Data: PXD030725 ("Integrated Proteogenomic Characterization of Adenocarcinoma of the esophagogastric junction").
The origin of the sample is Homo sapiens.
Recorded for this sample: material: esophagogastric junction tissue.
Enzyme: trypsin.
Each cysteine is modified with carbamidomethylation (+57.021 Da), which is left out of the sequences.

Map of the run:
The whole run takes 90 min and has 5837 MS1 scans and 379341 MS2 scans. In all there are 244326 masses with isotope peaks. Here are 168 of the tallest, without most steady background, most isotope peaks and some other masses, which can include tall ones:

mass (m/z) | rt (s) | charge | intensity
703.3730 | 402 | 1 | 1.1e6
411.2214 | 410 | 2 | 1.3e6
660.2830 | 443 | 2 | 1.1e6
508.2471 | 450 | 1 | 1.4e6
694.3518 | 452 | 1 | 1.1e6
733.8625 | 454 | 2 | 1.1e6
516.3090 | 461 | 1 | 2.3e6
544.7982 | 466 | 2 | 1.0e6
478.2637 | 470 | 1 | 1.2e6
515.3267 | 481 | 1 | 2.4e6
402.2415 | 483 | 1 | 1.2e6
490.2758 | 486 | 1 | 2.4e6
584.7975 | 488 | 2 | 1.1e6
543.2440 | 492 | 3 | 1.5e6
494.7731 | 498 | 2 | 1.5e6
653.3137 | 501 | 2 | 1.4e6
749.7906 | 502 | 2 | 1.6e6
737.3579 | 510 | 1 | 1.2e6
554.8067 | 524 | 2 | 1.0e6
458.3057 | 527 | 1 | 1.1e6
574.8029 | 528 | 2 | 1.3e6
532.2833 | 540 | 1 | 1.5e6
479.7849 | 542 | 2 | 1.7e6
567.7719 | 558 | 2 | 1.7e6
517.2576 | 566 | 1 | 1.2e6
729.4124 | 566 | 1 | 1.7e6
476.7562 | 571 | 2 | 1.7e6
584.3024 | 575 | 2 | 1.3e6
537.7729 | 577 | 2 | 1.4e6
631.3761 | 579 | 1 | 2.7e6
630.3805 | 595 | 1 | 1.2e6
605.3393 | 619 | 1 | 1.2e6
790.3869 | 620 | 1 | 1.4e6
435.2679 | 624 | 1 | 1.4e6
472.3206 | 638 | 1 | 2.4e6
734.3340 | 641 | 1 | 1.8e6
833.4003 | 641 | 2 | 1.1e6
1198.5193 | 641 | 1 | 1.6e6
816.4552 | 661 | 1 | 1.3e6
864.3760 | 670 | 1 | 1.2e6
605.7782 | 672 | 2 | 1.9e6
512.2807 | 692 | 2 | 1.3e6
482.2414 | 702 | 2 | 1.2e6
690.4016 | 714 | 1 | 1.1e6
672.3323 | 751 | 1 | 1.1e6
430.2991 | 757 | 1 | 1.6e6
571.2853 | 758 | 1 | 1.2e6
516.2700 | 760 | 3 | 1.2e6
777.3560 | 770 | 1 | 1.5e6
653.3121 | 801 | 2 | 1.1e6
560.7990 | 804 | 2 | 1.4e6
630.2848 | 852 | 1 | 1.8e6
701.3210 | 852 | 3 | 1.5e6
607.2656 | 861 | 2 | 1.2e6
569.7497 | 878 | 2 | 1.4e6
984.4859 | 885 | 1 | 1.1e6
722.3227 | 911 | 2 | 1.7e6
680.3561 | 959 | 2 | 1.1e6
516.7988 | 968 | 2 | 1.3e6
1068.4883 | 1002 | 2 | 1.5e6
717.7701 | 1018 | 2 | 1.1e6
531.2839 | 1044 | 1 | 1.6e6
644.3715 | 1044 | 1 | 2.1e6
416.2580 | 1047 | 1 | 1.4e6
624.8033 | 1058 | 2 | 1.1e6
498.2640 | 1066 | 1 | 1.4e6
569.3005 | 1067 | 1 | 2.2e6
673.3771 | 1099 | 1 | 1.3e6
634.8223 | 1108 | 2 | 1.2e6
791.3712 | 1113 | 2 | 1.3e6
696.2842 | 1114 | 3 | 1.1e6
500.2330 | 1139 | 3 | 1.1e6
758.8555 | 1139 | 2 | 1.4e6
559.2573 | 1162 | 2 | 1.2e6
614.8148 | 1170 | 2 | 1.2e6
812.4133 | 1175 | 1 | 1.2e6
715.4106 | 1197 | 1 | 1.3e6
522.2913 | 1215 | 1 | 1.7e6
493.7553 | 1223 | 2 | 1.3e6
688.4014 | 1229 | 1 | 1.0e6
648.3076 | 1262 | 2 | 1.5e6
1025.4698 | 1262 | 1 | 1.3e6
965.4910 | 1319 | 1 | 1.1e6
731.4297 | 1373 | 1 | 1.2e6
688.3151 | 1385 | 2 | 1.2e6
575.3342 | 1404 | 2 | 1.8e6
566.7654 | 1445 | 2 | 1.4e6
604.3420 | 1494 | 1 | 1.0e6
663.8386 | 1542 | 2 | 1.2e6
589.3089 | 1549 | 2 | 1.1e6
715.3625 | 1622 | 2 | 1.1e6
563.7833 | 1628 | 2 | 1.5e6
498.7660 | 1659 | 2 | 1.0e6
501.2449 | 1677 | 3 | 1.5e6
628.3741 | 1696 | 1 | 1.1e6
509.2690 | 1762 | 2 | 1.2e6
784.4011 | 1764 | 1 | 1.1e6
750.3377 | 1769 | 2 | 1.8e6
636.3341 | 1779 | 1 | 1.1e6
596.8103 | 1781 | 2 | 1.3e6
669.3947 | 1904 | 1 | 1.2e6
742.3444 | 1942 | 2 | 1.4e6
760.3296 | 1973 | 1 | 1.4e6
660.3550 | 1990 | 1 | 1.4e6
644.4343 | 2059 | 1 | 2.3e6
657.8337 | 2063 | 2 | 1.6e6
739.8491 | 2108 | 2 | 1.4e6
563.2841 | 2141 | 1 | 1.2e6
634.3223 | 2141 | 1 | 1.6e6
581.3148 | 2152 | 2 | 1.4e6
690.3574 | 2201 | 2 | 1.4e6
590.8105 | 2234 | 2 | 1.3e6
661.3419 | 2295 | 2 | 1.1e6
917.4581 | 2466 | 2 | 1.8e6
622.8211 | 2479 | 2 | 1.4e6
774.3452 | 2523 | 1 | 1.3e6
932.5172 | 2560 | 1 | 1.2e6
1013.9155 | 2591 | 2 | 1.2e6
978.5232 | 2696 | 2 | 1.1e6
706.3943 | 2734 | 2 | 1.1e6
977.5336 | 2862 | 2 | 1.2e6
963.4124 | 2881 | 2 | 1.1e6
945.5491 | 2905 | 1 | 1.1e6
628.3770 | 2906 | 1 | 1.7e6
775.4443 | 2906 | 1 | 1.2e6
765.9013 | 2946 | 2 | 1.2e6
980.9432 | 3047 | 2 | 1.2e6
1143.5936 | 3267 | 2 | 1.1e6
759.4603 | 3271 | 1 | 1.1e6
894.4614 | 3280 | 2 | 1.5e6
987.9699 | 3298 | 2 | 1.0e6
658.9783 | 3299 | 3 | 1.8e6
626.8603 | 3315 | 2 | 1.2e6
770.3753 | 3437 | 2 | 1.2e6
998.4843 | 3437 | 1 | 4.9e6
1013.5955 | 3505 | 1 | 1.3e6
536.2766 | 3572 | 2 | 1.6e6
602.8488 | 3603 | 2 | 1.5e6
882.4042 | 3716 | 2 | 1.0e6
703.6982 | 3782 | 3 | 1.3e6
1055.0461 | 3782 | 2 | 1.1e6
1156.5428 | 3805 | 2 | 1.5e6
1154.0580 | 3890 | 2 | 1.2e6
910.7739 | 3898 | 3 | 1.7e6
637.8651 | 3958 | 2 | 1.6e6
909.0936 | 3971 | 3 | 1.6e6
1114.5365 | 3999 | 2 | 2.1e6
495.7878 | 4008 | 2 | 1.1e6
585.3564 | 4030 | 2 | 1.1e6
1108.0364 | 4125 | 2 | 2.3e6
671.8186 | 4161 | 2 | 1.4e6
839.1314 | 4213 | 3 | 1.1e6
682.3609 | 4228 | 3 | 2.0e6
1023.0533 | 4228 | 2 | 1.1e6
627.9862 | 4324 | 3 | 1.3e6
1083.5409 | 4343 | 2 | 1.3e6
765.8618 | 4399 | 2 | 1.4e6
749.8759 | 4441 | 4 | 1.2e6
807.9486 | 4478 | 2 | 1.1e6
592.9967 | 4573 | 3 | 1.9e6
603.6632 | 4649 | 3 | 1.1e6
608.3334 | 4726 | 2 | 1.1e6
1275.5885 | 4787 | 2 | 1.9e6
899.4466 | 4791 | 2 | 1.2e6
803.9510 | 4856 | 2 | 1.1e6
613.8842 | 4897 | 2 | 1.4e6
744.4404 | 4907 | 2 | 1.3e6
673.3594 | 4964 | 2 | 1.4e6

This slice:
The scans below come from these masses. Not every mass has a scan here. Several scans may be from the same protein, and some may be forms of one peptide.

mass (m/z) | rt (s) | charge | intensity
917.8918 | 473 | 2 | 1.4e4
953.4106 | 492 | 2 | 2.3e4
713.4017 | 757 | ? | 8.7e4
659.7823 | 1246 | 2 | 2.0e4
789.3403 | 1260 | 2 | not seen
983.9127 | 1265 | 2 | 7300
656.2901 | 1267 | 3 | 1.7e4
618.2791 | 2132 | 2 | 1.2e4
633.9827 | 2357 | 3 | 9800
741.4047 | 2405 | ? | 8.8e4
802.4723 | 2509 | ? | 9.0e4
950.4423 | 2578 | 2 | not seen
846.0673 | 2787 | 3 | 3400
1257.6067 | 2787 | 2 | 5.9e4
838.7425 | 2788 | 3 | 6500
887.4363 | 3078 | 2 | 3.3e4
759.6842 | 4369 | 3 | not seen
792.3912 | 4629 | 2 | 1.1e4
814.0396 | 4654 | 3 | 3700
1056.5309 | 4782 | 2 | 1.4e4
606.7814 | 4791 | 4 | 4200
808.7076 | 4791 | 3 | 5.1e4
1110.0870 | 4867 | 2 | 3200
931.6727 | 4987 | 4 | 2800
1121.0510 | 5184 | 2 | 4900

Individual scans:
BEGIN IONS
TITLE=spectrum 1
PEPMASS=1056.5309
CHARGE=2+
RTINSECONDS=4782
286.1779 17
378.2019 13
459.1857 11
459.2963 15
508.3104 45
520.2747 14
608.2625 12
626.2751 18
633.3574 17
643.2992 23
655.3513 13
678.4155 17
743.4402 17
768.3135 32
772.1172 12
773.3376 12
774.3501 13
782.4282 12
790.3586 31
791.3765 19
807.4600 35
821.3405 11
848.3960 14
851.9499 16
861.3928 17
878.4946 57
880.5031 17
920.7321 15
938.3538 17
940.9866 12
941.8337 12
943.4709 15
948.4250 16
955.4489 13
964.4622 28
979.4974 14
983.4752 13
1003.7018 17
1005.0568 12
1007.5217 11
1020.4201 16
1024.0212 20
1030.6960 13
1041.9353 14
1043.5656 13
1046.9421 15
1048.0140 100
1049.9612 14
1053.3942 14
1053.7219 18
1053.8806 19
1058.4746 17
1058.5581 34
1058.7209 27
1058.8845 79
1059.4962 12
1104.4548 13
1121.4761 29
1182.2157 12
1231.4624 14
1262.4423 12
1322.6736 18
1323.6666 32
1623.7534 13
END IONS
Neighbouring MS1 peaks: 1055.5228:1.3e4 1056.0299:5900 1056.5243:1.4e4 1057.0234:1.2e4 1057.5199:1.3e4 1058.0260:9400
Peptide call: ALTENNFDDTIAEGITFIK
Probability correct: 99%
From: Thioredoxin domain-containing protein 5 (TXNDC5, Q8NBS9)
Peak assignments:
1048.0140: p-NH3²⁺
878.4946: y8
508.3104: y4
807.4600: y7
790.3586: b7
1121.4761: b10
964.4622: y17²⁺
643.2992: b6
1322.6736: y12
626.2751: b6-NH3
678.4155: y6
286.1779: b3
1020.4201: b9
1104.4548: b10-NH3
955.4489: y17-H2O²⁺
773.3376: b7-NH3

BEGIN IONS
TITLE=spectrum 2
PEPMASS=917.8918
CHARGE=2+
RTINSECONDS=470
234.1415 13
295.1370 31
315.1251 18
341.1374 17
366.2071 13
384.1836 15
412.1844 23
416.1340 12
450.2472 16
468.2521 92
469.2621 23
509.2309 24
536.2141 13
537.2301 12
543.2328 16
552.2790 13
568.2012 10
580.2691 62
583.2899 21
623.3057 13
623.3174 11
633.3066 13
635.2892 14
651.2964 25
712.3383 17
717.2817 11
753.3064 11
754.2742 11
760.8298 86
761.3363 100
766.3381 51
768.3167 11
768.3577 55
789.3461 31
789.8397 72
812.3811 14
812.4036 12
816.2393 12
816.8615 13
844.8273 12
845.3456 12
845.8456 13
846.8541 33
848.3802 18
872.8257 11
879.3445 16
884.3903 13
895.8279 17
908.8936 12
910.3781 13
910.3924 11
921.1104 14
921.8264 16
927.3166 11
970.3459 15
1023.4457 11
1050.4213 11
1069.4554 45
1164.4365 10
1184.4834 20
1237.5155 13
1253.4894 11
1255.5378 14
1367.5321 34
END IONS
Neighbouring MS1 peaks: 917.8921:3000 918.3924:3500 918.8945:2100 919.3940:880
Peptide call: AADGPPAADGEDGQDPHSK
Probability correct: 99%
From: Thioredoxin domain-containing protein 5 (TXNDC5, Q8NBS9)
Peak assignments:
761.3363: y15²⁺ isotope
468.2521: y4
760.8298: y15²⁺
580.2691: b7
768.3577: y7
766.3381: b9
1069.4554: y10
1367.5321: b15
846.8541: y17²⁺
789.3461: y16²⁺
651.2964: b8
509.2309: b6
412.1844: b5
583.2899: y5
1184.4834: y11
315.1251: b4
450.2472: y4-H2O
384.1836: a5
1255.5378: y12
234.1415: y2
552.2790: a7
1237.5155: y12-H2O
633.3066: b8-H2O
908.8936: p-H2O²⁺
844.8273: b18²⁺

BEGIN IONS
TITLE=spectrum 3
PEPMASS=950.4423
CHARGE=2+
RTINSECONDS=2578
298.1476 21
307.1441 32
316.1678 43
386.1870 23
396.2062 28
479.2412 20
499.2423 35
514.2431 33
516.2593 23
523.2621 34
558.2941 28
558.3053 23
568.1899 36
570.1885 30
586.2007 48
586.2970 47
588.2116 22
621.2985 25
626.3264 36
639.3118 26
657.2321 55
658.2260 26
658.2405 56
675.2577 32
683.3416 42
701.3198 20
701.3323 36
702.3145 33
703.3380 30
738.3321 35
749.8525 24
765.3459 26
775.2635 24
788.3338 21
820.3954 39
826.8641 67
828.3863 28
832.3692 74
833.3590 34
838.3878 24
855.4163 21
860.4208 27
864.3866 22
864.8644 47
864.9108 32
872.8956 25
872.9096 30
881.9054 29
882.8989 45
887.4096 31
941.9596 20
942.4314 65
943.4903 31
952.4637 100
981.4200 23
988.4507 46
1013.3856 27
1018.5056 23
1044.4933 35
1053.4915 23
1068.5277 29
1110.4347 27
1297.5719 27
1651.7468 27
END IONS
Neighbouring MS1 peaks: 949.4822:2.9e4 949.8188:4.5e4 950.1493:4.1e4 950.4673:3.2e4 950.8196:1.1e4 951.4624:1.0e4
Peptide call: HLYTADMFTHGIQSAAH
Probability correct: 99%
From: Thioredoxin domain-containing protein 5 (TXNDC5, Q8NBS9)
Peak assignments:
832.3692: b7
586.2970: b5
683.3416: y7
820.3954: y8
626.3264: y6
872.9096: b16²⁺
881.9054: y16²⁺
1068.5277: y10
396.2062: b3-H2O
828.3863: b15-H2O²⁺
1297.5719: y12-NH3
749.8525: b13-NH3²⁺
864.3866: b16-NH3²⁺
298.1476: y3
701.3198: b6

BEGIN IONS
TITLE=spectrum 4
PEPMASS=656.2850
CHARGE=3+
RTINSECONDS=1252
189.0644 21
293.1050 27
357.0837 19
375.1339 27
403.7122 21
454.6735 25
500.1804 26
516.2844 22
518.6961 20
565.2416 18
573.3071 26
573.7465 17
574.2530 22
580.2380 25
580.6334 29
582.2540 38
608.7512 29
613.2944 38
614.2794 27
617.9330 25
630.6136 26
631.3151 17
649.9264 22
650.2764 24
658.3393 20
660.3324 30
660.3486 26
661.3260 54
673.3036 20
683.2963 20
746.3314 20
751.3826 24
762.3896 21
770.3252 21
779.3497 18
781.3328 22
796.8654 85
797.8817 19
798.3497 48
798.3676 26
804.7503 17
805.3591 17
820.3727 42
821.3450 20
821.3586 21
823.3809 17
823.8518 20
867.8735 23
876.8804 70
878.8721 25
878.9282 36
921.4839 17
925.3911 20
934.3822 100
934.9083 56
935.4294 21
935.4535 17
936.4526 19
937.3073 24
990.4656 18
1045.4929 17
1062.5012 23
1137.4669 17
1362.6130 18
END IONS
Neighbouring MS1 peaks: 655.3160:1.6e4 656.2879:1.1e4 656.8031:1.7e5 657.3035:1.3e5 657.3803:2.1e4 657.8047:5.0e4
Peptide call: VDCTQ(deam)HYELCSGNQVR
Probability correct: 95%
From: Thioredoxin domain-containing protein 5 (TXNDC5, Q8NBS9)
Peak assignments:
934.3822: y15²⁺
796.8654: y13²⁺
876.8804: y14²⁺
820.3727: y7
613.2944: y10²⁺
375.1339: b3
573.3071: y5
660.3486: y6
650.2764: p-H2O³⁺
867.8735: y14-H2O²⁺
1062.5012: y9
516.2844: y4
673.3036: y11-NH3²⁺
925.3911: y15-H2O²⁺
746.3314: y12²⁺
565.2416: b9-H2O²⁺
1362.6130: y11
1045.4929: y9-NH3

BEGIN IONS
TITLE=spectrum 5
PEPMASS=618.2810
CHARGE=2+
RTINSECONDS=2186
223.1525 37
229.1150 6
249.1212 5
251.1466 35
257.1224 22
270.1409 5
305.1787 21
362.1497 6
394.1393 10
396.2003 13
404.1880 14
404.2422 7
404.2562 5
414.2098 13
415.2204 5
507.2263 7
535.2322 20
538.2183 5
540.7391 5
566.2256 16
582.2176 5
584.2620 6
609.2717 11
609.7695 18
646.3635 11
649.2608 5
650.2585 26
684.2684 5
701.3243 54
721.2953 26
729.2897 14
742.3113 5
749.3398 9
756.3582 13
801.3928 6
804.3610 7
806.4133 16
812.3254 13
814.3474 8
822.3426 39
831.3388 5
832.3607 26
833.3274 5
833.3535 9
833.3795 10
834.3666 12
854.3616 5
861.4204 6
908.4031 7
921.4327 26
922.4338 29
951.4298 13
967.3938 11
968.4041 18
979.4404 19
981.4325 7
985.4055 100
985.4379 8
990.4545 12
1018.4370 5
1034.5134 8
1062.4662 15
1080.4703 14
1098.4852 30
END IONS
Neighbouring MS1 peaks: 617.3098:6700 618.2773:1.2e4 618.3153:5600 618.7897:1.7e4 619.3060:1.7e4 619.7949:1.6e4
Compared with scan 3, the neutral mass is about 664.32 Da lighter. The peaks in common include that scan's b6 and b7. Moved by the same mass, divided by the ion's charge: that scan's b16²⁺ to 540.7391 (b9²⁺ here).
Peptide call: HLYTADMFTH
Probability correct: 99%
From: Thioredoxin domain-containing protein 5 (TXNDC5, Q8NBS9)
Peak assignments:
985.4055: y8
701.3243: b6
822.3426: y7
223.1525: a2
251.1466: b2
1098.4852: y9
832.3607: b7
721.2953: y6
650.2585: y5
257.1224: y2
535.2322: y4
979.4404: b8
609.7695: p-NH3²⁺
1062.4662: b9-H2O
1080.4703: b9
404.1880: y3
396.2003: b3-H2O
951.4298: a8
414.2098: b3
967.3938: y8-H2O
609.2717: p-H2O²⁺
394.1393: internal-DMF
814.3474: b7-H2O
804.3610: a7
540.7391: b9²⁺
249.1212: internal-FT

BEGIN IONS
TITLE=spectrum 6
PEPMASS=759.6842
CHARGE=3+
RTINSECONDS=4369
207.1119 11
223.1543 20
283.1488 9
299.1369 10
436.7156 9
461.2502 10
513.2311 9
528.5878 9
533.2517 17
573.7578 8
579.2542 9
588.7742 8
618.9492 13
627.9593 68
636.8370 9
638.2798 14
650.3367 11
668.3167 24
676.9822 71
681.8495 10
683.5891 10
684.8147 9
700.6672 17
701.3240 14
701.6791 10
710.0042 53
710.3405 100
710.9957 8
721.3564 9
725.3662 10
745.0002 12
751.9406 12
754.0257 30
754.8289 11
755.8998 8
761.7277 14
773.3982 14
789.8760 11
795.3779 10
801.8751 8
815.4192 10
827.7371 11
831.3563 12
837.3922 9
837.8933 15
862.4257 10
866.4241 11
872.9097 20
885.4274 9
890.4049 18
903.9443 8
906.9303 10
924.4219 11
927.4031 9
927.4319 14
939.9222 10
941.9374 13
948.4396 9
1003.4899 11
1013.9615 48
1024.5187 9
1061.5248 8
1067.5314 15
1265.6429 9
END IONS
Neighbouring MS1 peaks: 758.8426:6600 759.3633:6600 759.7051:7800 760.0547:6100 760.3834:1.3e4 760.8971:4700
Against scan 3, this peptide measures about 377.16 Da heavier. The peaks in common include that scan's b6 and b16²⁺. Moved by the same mass: that scan's y6 to 1003.4899 (y9 here).
Peptide call: HLYTADMFTHGIQSAAHFVM
Probability correct: 75%
From: Thioredoxin domain-containing protein 5 (TXNDC5, Q8NBS9), if the peptide is right
Peak assignments:
1013.9615: y18²⁺
754.0257: p-NH3³⁺
223.1543: a2
872.9097: b16²⁺
890.4049: y8
533.2517: y4
837.8933: b15²⁺ isotope
701.3240: b6
1003.4899: y9
436.7156: y8-H2O²⁺
837.3922: b15²⁺
801.8751: b14²⁺

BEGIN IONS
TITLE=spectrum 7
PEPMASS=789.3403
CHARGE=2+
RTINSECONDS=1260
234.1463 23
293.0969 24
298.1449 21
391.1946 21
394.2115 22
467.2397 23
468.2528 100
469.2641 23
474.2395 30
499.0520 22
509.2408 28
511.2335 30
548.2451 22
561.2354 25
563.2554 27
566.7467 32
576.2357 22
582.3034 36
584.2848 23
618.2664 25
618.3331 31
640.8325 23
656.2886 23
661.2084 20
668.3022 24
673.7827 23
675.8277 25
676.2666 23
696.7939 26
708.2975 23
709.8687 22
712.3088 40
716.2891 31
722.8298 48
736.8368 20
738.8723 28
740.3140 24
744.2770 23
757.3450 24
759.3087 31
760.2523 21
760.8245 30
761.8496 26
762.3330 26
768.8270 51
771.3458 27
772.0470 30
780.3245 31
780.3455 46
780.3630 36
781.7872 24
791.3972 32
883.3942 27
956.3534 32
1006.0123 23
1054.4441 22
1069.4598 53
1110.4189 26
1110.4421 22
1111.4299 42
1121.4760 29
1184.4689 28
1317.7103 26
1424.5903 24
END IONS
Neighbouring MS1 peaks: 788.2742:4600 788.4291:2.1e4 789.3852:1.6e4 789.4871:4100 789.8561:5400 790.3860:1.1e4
Relative to scan 2, the neutral mass is about 257.10 Da lighter. The peaks in common include that scan's y2, y4, y10, y11 and y15²⁺. Shifted by that mass, divided by the ion's charge: that scan's b9 to 509.2408 (b6 here), b15 to 1110.4421 (b12 here), b18²⁺ to 716.2891 (b15²⁺ here).
Peptide call: GPPAADGEDGQDPHSK
Probability correct: 99%
From: Thioredoxin domain-containing protein 5 (TXNDC5, Q8NBS9)
Peak assignments:
468.2528: y4
1069.4598: y10
780.3455: p-H2O²⁺
712.3088: y14²⁺
716.2891: b15²⁺
760.8245: y15²⁺
509.2408: b6
1184.4689: y11
883.3942: y8
234.1463: y2
394.2115: b5
548.2451: b7-H2O
1110.4421: b12

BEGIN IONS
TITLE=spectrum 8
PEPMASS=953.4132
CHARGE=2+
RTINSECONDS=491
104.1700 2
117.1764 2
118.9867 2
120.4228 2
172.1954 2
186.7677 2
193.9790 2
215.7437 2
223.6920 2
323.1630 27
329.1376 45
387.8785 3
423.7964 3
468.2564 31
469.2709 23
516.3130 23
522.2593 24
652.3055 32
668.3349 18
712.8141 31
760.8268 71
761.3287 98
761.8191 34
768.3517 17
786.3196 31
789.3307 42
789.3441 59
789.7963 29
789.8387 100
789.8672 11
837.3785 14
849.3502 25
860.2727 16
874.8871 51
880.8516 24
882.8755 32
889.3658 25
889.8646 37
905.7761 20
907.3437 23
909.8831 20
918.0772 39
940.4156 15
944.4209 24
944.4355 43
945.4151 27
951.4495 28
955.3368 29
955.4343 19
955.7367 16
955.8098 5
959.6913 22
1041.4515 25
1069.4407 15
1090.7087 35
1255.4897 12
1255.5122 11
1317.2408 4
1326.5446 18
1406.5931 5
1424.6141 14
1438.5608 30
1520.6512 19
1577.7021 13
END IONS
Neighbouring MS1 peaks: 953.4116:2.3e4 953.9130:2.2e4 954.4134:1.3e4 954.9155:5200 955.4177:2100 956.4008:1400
Compared with scan 2, the neutral mass is about 71.04 Da heavier. Recurring here: that scan's y4, y7, y10, y12, y15²⁺ and y16²⁺. Shifted by that mass: that scan's b9 to 837.3785 (b10 here), b15 to 1438.5608 (b16 here).
Peptide call: AAADGPPAADGEDGQDPHSK
Probability correct: 75%
From: Thioredoxin domain-containing protein 5 (TXNDC5, Q8NBS9), if the peptide is right
Peak assignments:
789.8387: y16²⁺ isotope
761.3287: y15²⁺ isotope
760.8268: y15²⁺
789.3441: y16²⁺
329.1376: b4
468.2564: y4
1438.5608: b16
944.4209: p-H2O²⁺
1520.6512: y15
1326.5446: y13
768.3517: y7
1069.4407: y10
837.3785: b10
1577.7021: y16
1255.5122: y12
1406.5931: y14-NH3

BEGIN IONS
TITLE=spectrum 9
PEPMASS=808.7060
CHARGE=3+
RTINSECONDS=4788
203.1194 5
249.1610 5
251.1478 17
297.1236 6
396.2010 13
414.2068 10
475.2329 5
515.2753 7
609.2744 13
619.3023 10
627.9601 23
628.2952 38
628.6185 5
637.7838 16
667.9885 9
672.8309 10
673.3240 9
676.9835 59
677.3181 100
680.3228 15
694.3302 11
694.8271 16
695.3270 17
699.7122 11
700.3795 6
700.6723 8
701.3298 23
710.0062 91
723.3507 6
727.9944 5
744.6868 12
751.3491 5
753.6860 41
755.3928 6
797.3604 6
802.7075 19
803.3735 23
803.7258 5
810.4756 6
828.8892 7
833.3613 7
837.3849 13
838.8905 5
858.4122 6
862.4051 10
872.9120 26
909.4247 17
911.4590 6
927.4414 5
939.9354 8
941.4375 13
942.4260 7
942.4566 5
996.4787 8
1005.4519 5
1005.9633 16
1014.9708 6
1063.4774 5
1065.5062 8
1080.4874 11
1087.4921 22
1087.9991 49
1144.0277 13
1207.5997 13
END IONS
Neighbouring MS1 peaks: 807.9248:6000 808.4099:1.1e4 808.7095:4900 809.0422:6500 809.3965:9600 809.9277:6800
Compared with scan 3, this peptide measures about 524.23 Da heavier. Shared peaks include scan 3's b6 and b16²⁺. Moved by the same mass, divided by the ion's charge: scan 3's y16²⁺ to 1144.0277 (y20²⁺ here).
Peptide call: HLYTADMFTHGIQSAAHFVMF
Probability correct: 99%
From: Thioredoxin domain-containing protein 5 (TXNDC5, Q8NBS9)
Peak assignments:
1087.9991: y19²⁺ isotope
872.9120: b16²⁺
701.3298: b6
1087.4921: y19²⁺
802.7075: p-H2O³⁺
251.1478: b2
695.3270: b12²⁺ 2nd isotope
909.4247: y8
694.8271: b12²⁺ isotope
1005.9633: y18²⁺
637.7838: b11²⁺
680.3228: y5
396.2010: y3
1207.5997: y11
609.2744: b10²⁺
1144.0277: y20²⁺
941.4375: b17²⁺
837.3849: b15²⁺
1080.4874: b9
694.3302: b12²⁺
672.8309: y12²⁺
414.2068: b3
862.4051: y15²⁺
828.8892: b15-NH3²⁺
297.1236: y2
1014.9708: b18²⁺
723.3507: y13²⁺
751.3491: y6

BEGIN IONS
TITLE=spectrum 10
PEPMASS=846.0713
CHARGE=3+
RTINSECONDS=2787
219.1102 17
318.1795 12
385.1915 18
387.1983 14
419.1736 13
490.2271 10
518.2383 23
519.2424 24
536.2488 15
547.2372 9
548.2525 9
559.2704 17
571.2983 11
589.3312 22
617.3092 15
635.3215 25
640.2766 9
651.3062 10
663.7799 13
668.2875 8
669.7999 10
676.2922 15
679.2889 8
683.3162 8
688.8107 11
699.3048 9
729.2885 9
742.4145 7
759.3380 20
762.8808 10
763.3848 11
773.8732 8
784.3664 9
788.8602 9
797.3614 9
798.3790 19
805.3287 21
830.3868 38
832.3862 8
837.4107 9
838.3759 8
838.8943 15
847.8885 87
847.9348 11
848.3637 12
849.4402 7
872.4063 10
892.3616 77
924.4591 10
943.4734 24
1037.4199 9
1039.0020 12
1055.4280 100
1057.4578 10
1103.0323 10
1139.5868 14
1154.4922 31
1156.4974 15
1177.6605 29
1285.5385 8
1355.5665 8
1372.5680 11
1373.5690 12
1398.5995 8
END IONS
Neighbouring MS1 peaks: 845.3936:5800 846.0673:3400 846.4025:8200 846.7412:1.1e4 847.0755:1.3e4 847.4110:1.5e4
Peptide call: TETGATETVTPSEAPVLAAEPEADK and a sodium ion in place of a proton (+21.982 Da), position not fixed by the fragments
Probability correct: 40%
From: Thioredoxin domain-containing protein 5 (TXNDC5, Q8NBS9), if the peptide is right
Peak assignments:
830.3868: y8
943.4734: y9
759.3380: y7
559.2704: y5
1139.5868: y11
1039.0020: y20²⁺
1103.0323: y22²⁺
872.4063: b9-H2O

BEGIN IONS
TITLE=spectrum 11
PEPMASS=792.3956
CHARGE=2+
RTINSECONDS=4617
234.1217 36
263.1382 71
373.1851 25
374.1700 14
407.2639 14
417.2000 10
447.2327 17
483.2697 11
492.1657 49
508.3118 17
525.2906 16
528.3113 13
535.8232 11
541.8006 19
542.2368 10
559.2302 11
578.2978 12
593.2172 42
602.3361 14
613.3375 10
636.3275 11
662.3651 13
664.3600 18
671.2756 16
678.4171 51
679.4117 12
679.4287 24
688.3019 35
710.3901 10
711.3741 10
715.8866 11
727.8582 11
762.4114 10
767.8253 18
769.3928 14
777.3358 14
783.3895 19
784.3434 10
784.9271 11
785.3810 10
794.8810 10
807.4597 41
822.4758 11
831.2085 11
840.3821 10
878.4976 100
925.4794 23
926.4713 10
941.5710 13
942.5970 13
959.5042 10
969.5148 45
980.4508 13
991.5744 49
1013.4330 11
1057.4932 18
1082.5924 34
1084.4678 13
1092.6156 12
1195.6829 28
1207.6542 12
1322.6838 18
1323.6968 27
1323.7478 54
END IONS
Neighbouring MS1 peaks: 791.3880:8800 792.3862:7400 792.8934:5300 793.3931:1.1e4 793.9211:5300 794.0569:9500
Against scan 1, the neutral mass is about 528.27 Da lighter. The peaks in common include scan 1's y4, y6, y7, y8 and y12. Shifted by that mass: scan 1's b10 to 593.2172 (b5 here).
Peptide call: NFDDTIAEGITFIK
Probability correct: 99%
From: Thioredoxin domain-containing protein 5 (TXNDC5, Q8NBS9)
Peak assignments:
878.4976: y8
678.4171: y6
991.5744: y9
492.1657: b4
593.2172: b5
807.4597: y7
234.1217: a2
688.3019: b6-H2O
1323.6968: y12 isotope
783.3895: p-H2O²⁺
1322.6838: y12
508.3118: y4
407.2639: y3
777.3358: b7
1092.6156: y10
1207.6542: y11

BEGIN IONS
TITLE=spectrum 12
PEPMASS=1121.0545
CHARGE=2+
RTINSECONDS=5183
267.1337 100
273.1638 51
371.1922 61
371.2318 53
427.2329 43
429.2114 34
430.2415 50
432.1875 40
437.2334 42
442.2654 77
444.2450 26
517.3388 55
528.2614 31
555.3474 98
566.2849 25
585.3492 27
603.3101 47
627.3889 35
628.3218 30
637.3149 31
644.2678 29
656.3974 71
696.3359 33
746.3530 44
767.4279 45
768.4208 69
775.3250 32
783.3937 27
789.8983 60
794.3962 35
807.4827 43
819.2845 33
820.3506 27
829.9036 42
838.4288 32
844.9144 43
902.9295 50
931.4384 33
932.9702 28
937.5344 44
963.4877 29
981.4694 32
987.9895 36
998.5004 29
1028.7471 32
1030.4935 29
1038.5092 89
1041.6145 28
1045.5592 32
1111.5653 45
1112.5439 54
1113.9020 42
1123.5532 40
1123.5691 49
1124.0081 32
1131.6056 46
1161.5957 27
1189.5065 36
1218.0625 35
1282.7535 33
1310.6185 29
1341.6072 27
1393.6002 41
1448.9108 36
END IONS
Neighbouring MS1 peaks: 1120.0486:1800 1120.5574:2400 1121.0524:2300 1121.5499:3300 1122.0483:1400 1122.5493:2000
Peptide call: GTVLALTENNFDDTIAEGITF
Probability correct: 90%
From: Thioredoxin domain-containing protein 5 (TXNDC5, Q8NBS9)
Peak assignments:
267.1337: y2
555.3474: b6
442.2654: b5
656.3974: b7
371.1922: internal-IAEG
1112.5439: p-NH3²⁺
371.2318: b4
767.4279: b8-H2O
437.2334: y4
637.3149: y6
566.2849: y5

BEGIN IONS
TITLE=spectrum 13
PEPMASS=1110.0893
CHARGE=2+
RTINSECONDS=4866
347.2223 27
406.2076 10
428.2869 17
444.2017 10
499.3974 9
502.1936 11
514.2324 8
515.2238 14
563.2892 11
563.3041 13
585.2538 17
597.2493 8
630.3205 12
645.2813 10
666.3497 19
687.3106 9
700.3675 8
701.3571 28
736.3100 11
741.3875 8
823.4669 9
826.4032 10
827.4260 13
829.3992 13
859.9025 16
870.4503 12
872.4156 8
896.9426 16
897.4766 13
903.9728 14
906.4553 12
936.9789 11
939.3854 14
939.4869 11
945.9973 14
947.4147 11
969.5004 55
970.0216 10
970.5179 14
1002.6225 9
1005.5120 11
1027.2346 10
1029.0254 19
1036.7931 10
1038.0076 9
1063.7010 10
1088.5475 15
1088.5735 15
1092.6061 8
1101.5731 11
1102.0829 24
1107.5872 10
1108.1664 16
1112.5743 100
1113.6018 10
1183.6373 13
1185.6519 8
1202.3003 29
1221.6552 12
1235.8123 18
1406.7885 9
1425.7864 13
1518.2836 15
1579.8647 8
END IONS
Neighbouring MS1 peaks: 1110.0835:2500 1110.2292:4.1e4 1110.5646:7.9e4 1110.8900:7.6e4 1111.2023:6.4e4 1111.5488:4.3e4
Peptide call: (+26)-ALAPTWEQLALGLEHSETVK
Probability correct: 40%
From: Thioredoxin domain-containing protein 5 (TXNDC5, Q8NBS9), if the peptide is right
Peak assignments:
1112.5743: y10
969.5004: y17²⁺
347.2223: y3
1102.0829: p-NH3²⁺ isotope
666.3497: b6
829.3992: y7
563.3041: y5
1183.6373: y11
870.4503: y15²⁺
1101.5731: p-NH3²⁺
936.9789: b17²⁺
1107.5872: b10
1406.7885: y13-H2O
700.3675: y6
514.2324: internal-PTWE

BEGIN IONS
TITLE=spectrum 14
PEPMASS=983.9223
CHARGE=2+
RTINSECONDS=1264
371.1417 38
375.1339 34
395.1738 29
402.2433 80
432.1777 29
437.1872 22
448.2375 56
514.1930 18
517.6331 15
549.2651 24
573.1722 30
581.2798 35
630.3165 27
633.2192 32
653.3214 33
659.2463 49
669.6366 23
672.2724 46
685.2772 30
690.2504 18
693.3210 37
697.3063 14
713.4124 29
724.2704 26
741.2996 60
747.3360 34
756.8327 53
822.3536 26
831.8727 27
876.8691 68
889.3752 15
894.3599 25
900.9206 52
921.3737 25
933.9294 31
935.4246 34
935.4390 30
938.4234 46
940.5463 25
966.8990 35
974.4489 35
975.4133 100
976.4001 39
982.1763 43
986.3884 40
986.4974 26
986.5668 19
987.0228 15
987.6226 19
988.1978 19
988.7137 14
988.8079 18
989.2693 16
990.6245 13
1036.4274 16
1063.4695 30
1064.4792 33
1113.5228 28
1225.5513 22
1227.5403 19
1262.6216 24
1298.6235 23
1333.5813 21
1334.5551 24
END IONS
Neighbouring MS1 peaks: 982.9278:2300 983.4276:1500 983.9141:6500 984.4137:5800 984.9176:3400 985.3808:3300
Peptide call: VDCTQHYELCSGN(deam)QVR
Probability correct: 30%
From: Thioredoxin domain-containing protein 5 (TXNDC5, Q8NBS9), if the peptide is right
Peak assignments:
975.4133: p-NH3²⁺
402.2433: y3
876.8691: y14²⁺
741.2996: b6
375.1339: b3
1064.4792: y9 isotope
1063.4695: y9
724.2704: b6-NH3

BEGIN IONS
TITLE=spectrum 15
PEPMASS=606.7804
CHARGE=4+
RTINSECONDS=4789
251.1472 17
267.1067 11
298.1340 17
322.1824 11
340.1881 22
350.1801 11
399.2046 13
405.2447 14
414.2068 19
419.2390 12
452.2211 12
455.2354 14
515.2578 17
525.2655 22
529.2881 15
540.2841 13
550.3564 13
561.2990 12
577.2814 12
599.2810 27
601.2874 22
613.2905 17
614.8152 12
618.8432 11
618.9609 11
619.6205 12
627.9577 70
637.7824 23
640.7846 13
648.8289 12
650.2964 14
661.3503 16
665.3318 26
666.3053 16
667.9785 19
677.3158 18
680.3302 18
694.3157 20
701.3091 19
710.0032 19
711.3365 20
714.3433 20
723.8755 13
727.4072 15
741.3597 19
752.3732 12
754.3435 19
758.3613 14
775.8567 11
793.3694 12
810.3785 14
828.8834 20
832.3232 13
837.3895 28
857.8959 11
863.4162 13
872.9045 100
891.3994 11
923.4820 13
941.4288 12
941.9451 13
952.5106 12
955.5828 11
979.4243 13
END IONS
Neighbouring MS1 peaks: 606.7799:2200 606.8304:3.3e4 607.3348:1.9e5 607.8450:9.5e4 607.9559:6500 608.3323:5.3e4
The same neutral mass as scan 9, in a different charge state and at about the same time. Recurring here: that scan's b2, b3, b11²⁺, b12²⁺, b15²⁺, b16²⁺, b17²⁺ and y5.
Peptide call: HLYTADMFTHGIQSAAHFVMF
Probability correct: 99%
From: Thioredoxin domain-containing protein 5 (TXNDC5, Q8NBS9)
Peak assignments:
872.9045: b16²⁺
627.9577: b17³⁺
837.3895: b15²⁺
637.7824: b11²⁺
694.3157: b12²⁺
828.8834: b15-NH3²⁺
714.3433: y13-H2O²⁺
414.2068: b3
701.3091: b6
710.0032: b19³⁺
680.3302: y5
515.2578: b4
251.1472: b2
758.3613: b13²⁺
455.2354: internal-AHFV
979.4243: b8
941.4288: b17²⁺
793.3694: b14-NH3²⁺
891.3994: y8-H2O

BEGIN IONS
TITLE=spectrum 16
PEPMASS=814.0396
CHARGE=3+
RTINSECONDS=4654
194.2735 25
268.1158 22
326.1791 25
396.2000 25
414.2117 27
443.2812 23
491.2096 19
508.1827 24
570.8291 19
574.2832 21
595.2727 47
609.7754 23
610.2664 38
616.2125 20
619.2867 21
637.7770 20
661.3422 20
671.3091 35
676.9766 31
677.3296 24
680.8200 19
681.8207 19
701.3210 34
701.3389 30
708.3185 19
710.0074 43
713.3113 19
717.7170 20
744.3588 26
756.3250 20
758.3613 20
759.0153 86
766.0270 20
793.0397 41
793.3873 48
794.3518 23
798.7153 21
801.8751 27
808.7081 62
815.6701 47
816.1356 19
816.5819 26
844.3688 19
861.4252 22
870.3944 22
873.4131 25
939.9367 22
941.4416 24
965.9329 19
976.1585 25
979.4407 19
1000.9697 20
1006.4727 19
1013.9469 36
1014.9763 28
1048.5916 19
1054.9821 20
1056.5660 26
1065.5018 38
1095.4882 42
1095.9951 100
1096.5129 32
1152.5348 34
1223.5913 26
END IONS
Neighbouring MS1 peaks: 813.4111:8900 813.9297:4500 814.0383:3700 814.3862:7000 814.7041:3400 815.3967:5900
Against scan 9, the neutral mass is about 16.00 Da heavier. The peaks in common include that scan's b3, b6, b11²⁺, b17²⁺ and b18²⁺. Shifted by that mass, divided by the ion's charge: scan 9's y11 to 1223.5913, y12²⁺ to 680.8200, y15²⁺ to 870.3944, y18²⁺ to 1013.9469, y19²⁺ to 1095.4882.
Peptide call: HLYTADMFTHGIQSAAHFVM(ox)F
Probability correct: 99%
From: Thioredoxin domain-containing protein 5 (TXNDC5, Q8NBS9)
Peak assignments:
1095.9951: y19²⁺ isotope
1095.4882: y19²⁺
1013.9469: y18²⁺
701.3210: b6
1014.9763: b18²⁺
801.8751: b14²⁺
414.2117: b3
1223.5913: y11
396.2000: b3-H2O
941.4416: b17²⁺
870.3944: y15²⁺
861.4252: y8-CH4SO
758.3613: b13²⁺
637.7770: b11²⁺
680.8200: y12²⁺
979.4407: b8
1006.4727: b18-NH3²⁺

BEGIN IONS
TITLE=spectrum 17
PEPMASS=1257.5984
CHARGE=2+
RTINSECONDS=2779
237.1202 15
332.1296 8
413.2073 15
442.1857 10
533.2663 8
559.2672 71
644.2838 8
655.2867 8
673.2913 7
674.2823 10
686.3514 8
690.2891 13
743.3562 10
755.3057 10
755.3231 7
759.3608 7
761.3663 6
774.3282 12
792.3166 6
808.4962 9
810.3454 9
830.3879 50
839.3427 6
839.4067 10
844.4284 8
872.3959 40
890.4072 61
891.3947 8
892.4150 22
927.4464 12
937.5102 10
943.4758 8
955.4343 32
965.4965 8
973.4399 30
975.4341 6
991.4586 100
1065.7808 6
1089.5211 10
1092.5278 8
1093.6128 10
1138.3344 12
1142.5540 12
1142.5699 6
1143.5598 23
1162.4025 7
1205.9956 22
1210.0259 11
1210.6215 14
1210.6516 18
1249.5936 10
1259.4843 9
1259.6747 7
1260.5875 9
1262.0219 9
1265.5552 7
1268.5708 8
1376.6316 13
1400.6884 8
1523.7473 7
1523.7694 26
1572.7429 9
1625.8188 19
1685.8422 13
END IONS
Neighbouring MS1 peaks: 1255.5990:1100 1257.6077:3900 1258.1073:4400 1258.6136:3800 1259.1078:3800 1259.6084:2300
Peptide call: TETGATETVTPSEAPVLAAEPEADK
Probability correct: 90%
From: Thioredoxin domain-containing protein 5 (TXNDC5, Q8NBS9)
Peak assignments:
991.4586: b10
559.2672: y5
890.4072: b9
830.3879: y8
872.3959: b9-H2O
973.4399: b10-H2O
1523.7694: y15
1210.6215: y12
690.2891: b7
442.1857: b5-H2O
943.4758: y9
759.3608: y7
1142.5699: y23²⁺

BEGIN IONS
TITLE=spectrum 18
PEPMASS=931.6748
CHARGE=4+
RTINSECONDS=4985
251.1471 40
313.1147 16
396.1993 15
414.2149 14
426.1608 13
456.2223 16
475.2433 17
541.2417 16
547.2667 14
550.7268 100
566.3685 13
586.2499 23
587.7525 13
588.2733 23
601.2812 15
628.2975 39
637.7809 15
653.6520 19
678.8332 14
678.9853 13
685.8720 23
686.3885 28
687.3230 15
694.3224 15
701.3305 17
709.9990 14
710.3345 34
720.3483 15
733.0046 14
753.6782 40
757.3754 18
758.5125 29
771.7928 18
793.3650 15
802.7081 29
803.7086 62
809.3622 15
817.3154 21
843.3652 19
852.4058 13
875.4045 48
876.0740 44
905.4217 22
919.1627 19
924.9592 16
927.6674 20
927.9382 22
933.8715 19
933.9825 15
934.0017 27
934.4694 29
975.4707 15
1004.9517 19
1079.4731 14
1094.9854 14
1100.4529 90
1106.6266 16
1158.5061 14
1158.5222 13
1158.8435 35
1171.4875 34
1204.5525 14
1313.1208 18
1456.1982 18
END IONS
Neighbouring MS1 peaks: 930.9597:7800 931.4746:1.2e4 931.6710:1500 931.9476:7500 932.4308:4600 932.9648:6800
Relative to scan 9, this peptide measures about 1299.57 Da heavier. Shared peaks include that scan's b2, b3, b6, b11²⁺ and b12²⁺.
Peptide call: HLYTADMFTHGIQSAAHFVMFFAPWCGHCQR
Probability correct: 90%
From: Thioredoxin domain-containing protein 5 (TXNDC5, Q8NBS9)
Peak assignments:
550.7268: y8²⁺
1100.4529: y8
875.4045: b23³⁺
251.1471: b2
753.6782: b20³⁺
1158.8435: y29³⁺ isotope
710.3345: b19³⁺ isotope
1171.4875: y9
802.7081: b21³⁺
586.2499: y9²⁺
817.3154: y6
701.3305: b6
793.3650: b14-NH3²⁺
637.7809: b11²⁺
396.1993: b3-H2O
694.3224: b12²⁺
709.9990: b19³⁺
414.2149: b3
1158.5061: y29³⁺

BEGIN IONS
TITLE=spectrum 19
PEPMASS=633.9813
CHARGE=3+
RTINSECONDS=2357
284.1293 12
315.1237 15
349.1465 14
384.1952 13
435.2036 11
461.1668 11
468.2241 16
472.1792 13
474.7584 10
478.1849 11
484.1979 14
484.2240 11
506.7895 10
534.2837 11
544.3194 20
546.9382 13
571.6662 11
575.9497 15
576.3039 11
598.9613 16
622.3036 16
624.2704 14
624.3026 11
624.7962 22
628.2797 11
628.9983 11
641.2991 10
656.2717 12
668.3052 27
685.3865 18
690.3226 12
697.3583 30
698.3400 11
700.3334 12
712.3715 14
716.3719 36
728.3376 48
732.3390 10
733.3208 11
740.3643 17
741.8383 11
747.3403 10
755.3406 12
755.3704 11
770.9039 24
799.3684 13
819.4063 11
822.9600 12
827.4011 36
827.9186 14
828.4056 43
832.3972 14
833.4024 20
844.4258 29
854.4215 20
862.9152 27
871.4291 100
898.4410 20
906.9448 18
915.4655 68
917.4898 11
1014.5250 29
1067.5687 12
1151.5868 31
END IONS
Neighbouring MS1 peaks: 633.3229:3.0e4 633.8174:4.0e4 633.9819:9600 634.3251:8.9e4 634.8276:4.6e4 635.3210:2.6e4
Peptide call: SASNFELHVAQGDHFIK
Probability correct: 99%
From: Thioredoxin domain-containing protein 5 (TXNDC5, Q8NBS9)
Peak assignments:
871.4291: y15²⁺
915.4655: y8
716.3719: y6
827.4011: y7-NH3
1151.5868: y10
697.3583: y12²⁺
844.4258: y7
1014.5250: y9
862.9152: y15-NH3²⁺
770.9039: y13²⁺
898.4410: y8-NH3
544.3194: y4
906.9448: y16²⁺
349.1465: internal-SNF
827.9186: y14²⁺
576.3039: y10²⁺
819.4063: y14-NH3²⁺
484.2240: b9-H2O²⁺
747.3403: b14²⁺

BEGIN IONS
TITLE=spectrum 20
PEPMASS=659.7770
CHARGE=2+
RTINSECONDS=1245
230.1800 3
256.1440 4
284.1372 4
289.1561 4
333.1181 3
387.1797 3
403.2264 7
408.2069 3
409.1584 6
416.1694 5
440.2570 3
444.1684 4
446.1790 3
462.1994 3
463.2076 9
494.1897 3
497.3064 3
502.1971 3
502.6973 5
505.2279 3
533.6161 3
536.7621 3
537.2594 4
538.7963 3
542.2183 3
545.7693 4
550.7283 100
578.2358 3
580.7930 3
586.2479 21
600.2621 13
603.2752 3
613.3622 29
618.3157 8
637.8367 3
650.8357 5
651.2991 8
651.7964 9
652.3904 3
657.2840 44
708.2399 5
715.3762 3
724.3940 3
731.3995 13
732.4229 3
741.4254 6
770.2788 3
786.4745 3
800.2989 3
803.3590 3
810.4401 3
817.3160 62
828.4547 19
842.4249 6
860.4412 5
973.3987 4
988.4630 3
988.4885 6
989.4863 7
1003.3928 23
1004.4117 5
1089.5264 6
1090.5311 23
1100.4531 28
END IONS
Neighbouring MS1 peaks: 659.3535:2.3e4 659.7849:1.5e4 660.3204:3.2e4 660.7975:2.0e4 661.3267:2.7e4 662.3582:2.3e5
Compared with scan 18, this peptide measures about 2405.13 Da lighter. Recurring here: scan 18's y6, y8, y8²⁺ and y9²⁺.
Peptide call: FAPWCGHCQR
Probability correct: 99%
From: Thioredoxin domain-containing protein 5 (TXNDC5, Q8NBS9)
Peak assignments:
550.7283: y8²⁺
817.3160: y6
657.2840: y5
1100.4531: y8
1003.3928: y7
586.2479: y9²⁺
600.2621: y4
463.2076: y3
409.1584: y6²⁺
284.1372: internal-PW
256.1440: internal-PW-CO
444.1684: internal-PWC
542.2183: y8-NH3²⁺
502.1971: y7²⁺
446.1790: y3-NH3
800.2989: y6-NH3

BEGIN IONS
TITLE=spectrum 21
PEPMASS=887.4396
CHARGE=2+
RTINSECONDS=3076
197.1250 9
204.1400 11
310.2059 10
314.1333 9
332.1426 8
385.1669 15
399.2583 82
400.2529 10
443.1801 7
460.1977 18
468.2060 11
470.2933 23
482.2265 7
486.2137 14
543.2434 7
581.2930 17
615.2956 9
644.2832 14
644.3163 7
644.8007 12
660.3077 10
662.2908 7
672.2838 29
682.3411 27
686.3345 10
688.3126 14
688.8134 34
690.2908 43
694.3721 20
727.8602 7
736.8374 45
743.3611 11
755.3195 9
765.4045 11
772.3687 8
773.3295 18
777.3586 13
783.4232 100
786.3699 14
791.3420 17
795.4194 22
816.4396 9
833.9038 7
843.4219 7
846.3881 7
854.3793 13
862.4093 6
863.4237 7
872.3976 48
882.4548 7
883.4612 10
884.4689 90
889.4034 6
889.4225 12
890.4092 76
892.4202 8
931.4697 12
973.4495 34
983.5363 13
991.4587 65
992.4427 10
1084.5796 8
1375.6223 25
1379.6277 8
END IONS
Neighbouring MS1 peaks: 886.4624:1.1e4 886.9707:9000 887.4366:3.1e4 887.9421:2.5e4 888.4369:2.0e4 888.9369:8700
Compared with scan 17, the neutral mass is about 740.32 Da lighter. The peaks in common include scan 17's b7, b9 and b10. Moved by the same mass: scan 17's y12 to 470.2933 (y5 here).
Peptide call: TETGATETVTPSEAPVLA
Probability correct: 90%
From: Thioredoxin domain-containing protein 5 (TXNDC5, Q8NBS9)
Peak assignments:
783.4232: y8
884.4689: y9
399.2583: y4
890.4092: b9
991.4587: b10
872.3976: b9-H2O
690.2908: b7
973.4495: b10-H2O
672.2838: b7-H2O
1375.6223: b14
470.2933: y5
460.1977: b5
773.3295: b8-H2O
581.2930: internal-PSEAPV
791.3420: b8
385.1669: internal-PSEA
983.5363: y10
765.4045: y8-H2O
314.1333: b3-H2O
1084.5796: y11
332.1426: b3
543.2434: b6-H2O
862.4093: a9

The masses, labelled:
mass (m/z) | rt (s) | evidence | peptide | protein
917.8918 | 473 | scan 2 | AADGPPAADGEDGQDPHSK | TXNDC5
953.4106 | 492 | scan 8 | AAADGPPAADGEDGQDPHSK (uncertain) | TXNDC5, if the peptide is right
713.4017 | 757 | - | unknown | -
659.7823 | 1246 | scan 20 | FAPWCGHCQR | TXNDC5
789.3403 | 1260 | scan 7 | GPPAADGEDGQDPHSK | TXNDC5
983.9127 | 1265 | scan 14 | VDCTQHYELCSGN(deam)QVR (only a guess) | TXNDC5, if the peptide is right
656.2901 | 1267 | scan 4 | VDCTQ(deam)HYELCSGNQVR | TXNDC5
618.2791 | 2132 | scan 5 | HLYTADMFTH | TXNDC5
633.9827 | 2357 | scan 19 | SASNFELHVAQGDHFIK | TXNDC5
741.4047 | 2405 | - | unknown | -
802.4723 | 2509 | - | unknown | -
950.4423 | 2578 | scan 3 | HLYTADMFTHGIQSAAH | TXNDC5
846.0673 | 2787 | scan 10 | TETGATETVTPSEAPVLAAEPEADK with a sodium ion in place of a proton (+21.982 Da); the site is not settled (only a guess) | TXNDC5, if the peptide is right
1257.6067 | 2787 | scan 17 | TETGATETVTPSEAPVLAAEPEADK | TXNDC5
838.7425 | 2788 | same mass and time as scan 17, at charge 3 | TETGATETVTPSEAPVLAAEPEADK | TXNDC5
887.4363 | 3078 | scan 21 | TETGATETVTPSEAPVLA | TXNDC5
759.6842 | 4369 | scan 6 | HLYTADMFTHGIQSAAHFVM (uncertain) | TXNDC5, if the peptide is right
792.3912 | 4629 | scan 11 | NFDDTIAEGITFIK | TXNDC5
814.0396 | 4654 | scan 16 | HLYTADMFTHGIQSAAHFVM(ox)F | TXNDC5
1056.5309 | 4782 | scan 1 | ALTENNFDDTIAEGITFIK | TXNDC5
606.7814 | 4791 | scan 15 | HLYTADMFTHGIQSAAHFVMF | TXNDC5
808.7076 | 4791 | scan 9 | HLYTADMFTHGIQSAAHFVMF | TXNDC5
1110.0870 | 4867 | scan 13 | (+26)-ALAPTWEQLALGLEHSETVK (only a guess) | TXNDC5, if the peptide is right
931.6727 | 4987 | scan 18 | HLYTADMFTHGIQSAAHFVMFFAPWCGHCQR | TXNDC5
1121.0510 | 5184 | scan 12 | GTVLALTENNFDDTIAEGITF | TXNDC5

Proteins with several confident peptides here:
- Scans 1, 2, 3, 4, 5, 7, 9, 11, 12, 15, 16, 17, 18, 19, 20 and 21: 14 peptides of Thioredoxin domain-containing protein 5 (TXNDC5, Q8NBS9). These scans cover residues 45-94, 195-211, 245-260 and 297-344 of its 432 residues. Scans 6, 8, 10, 13 and 14 may belong here too.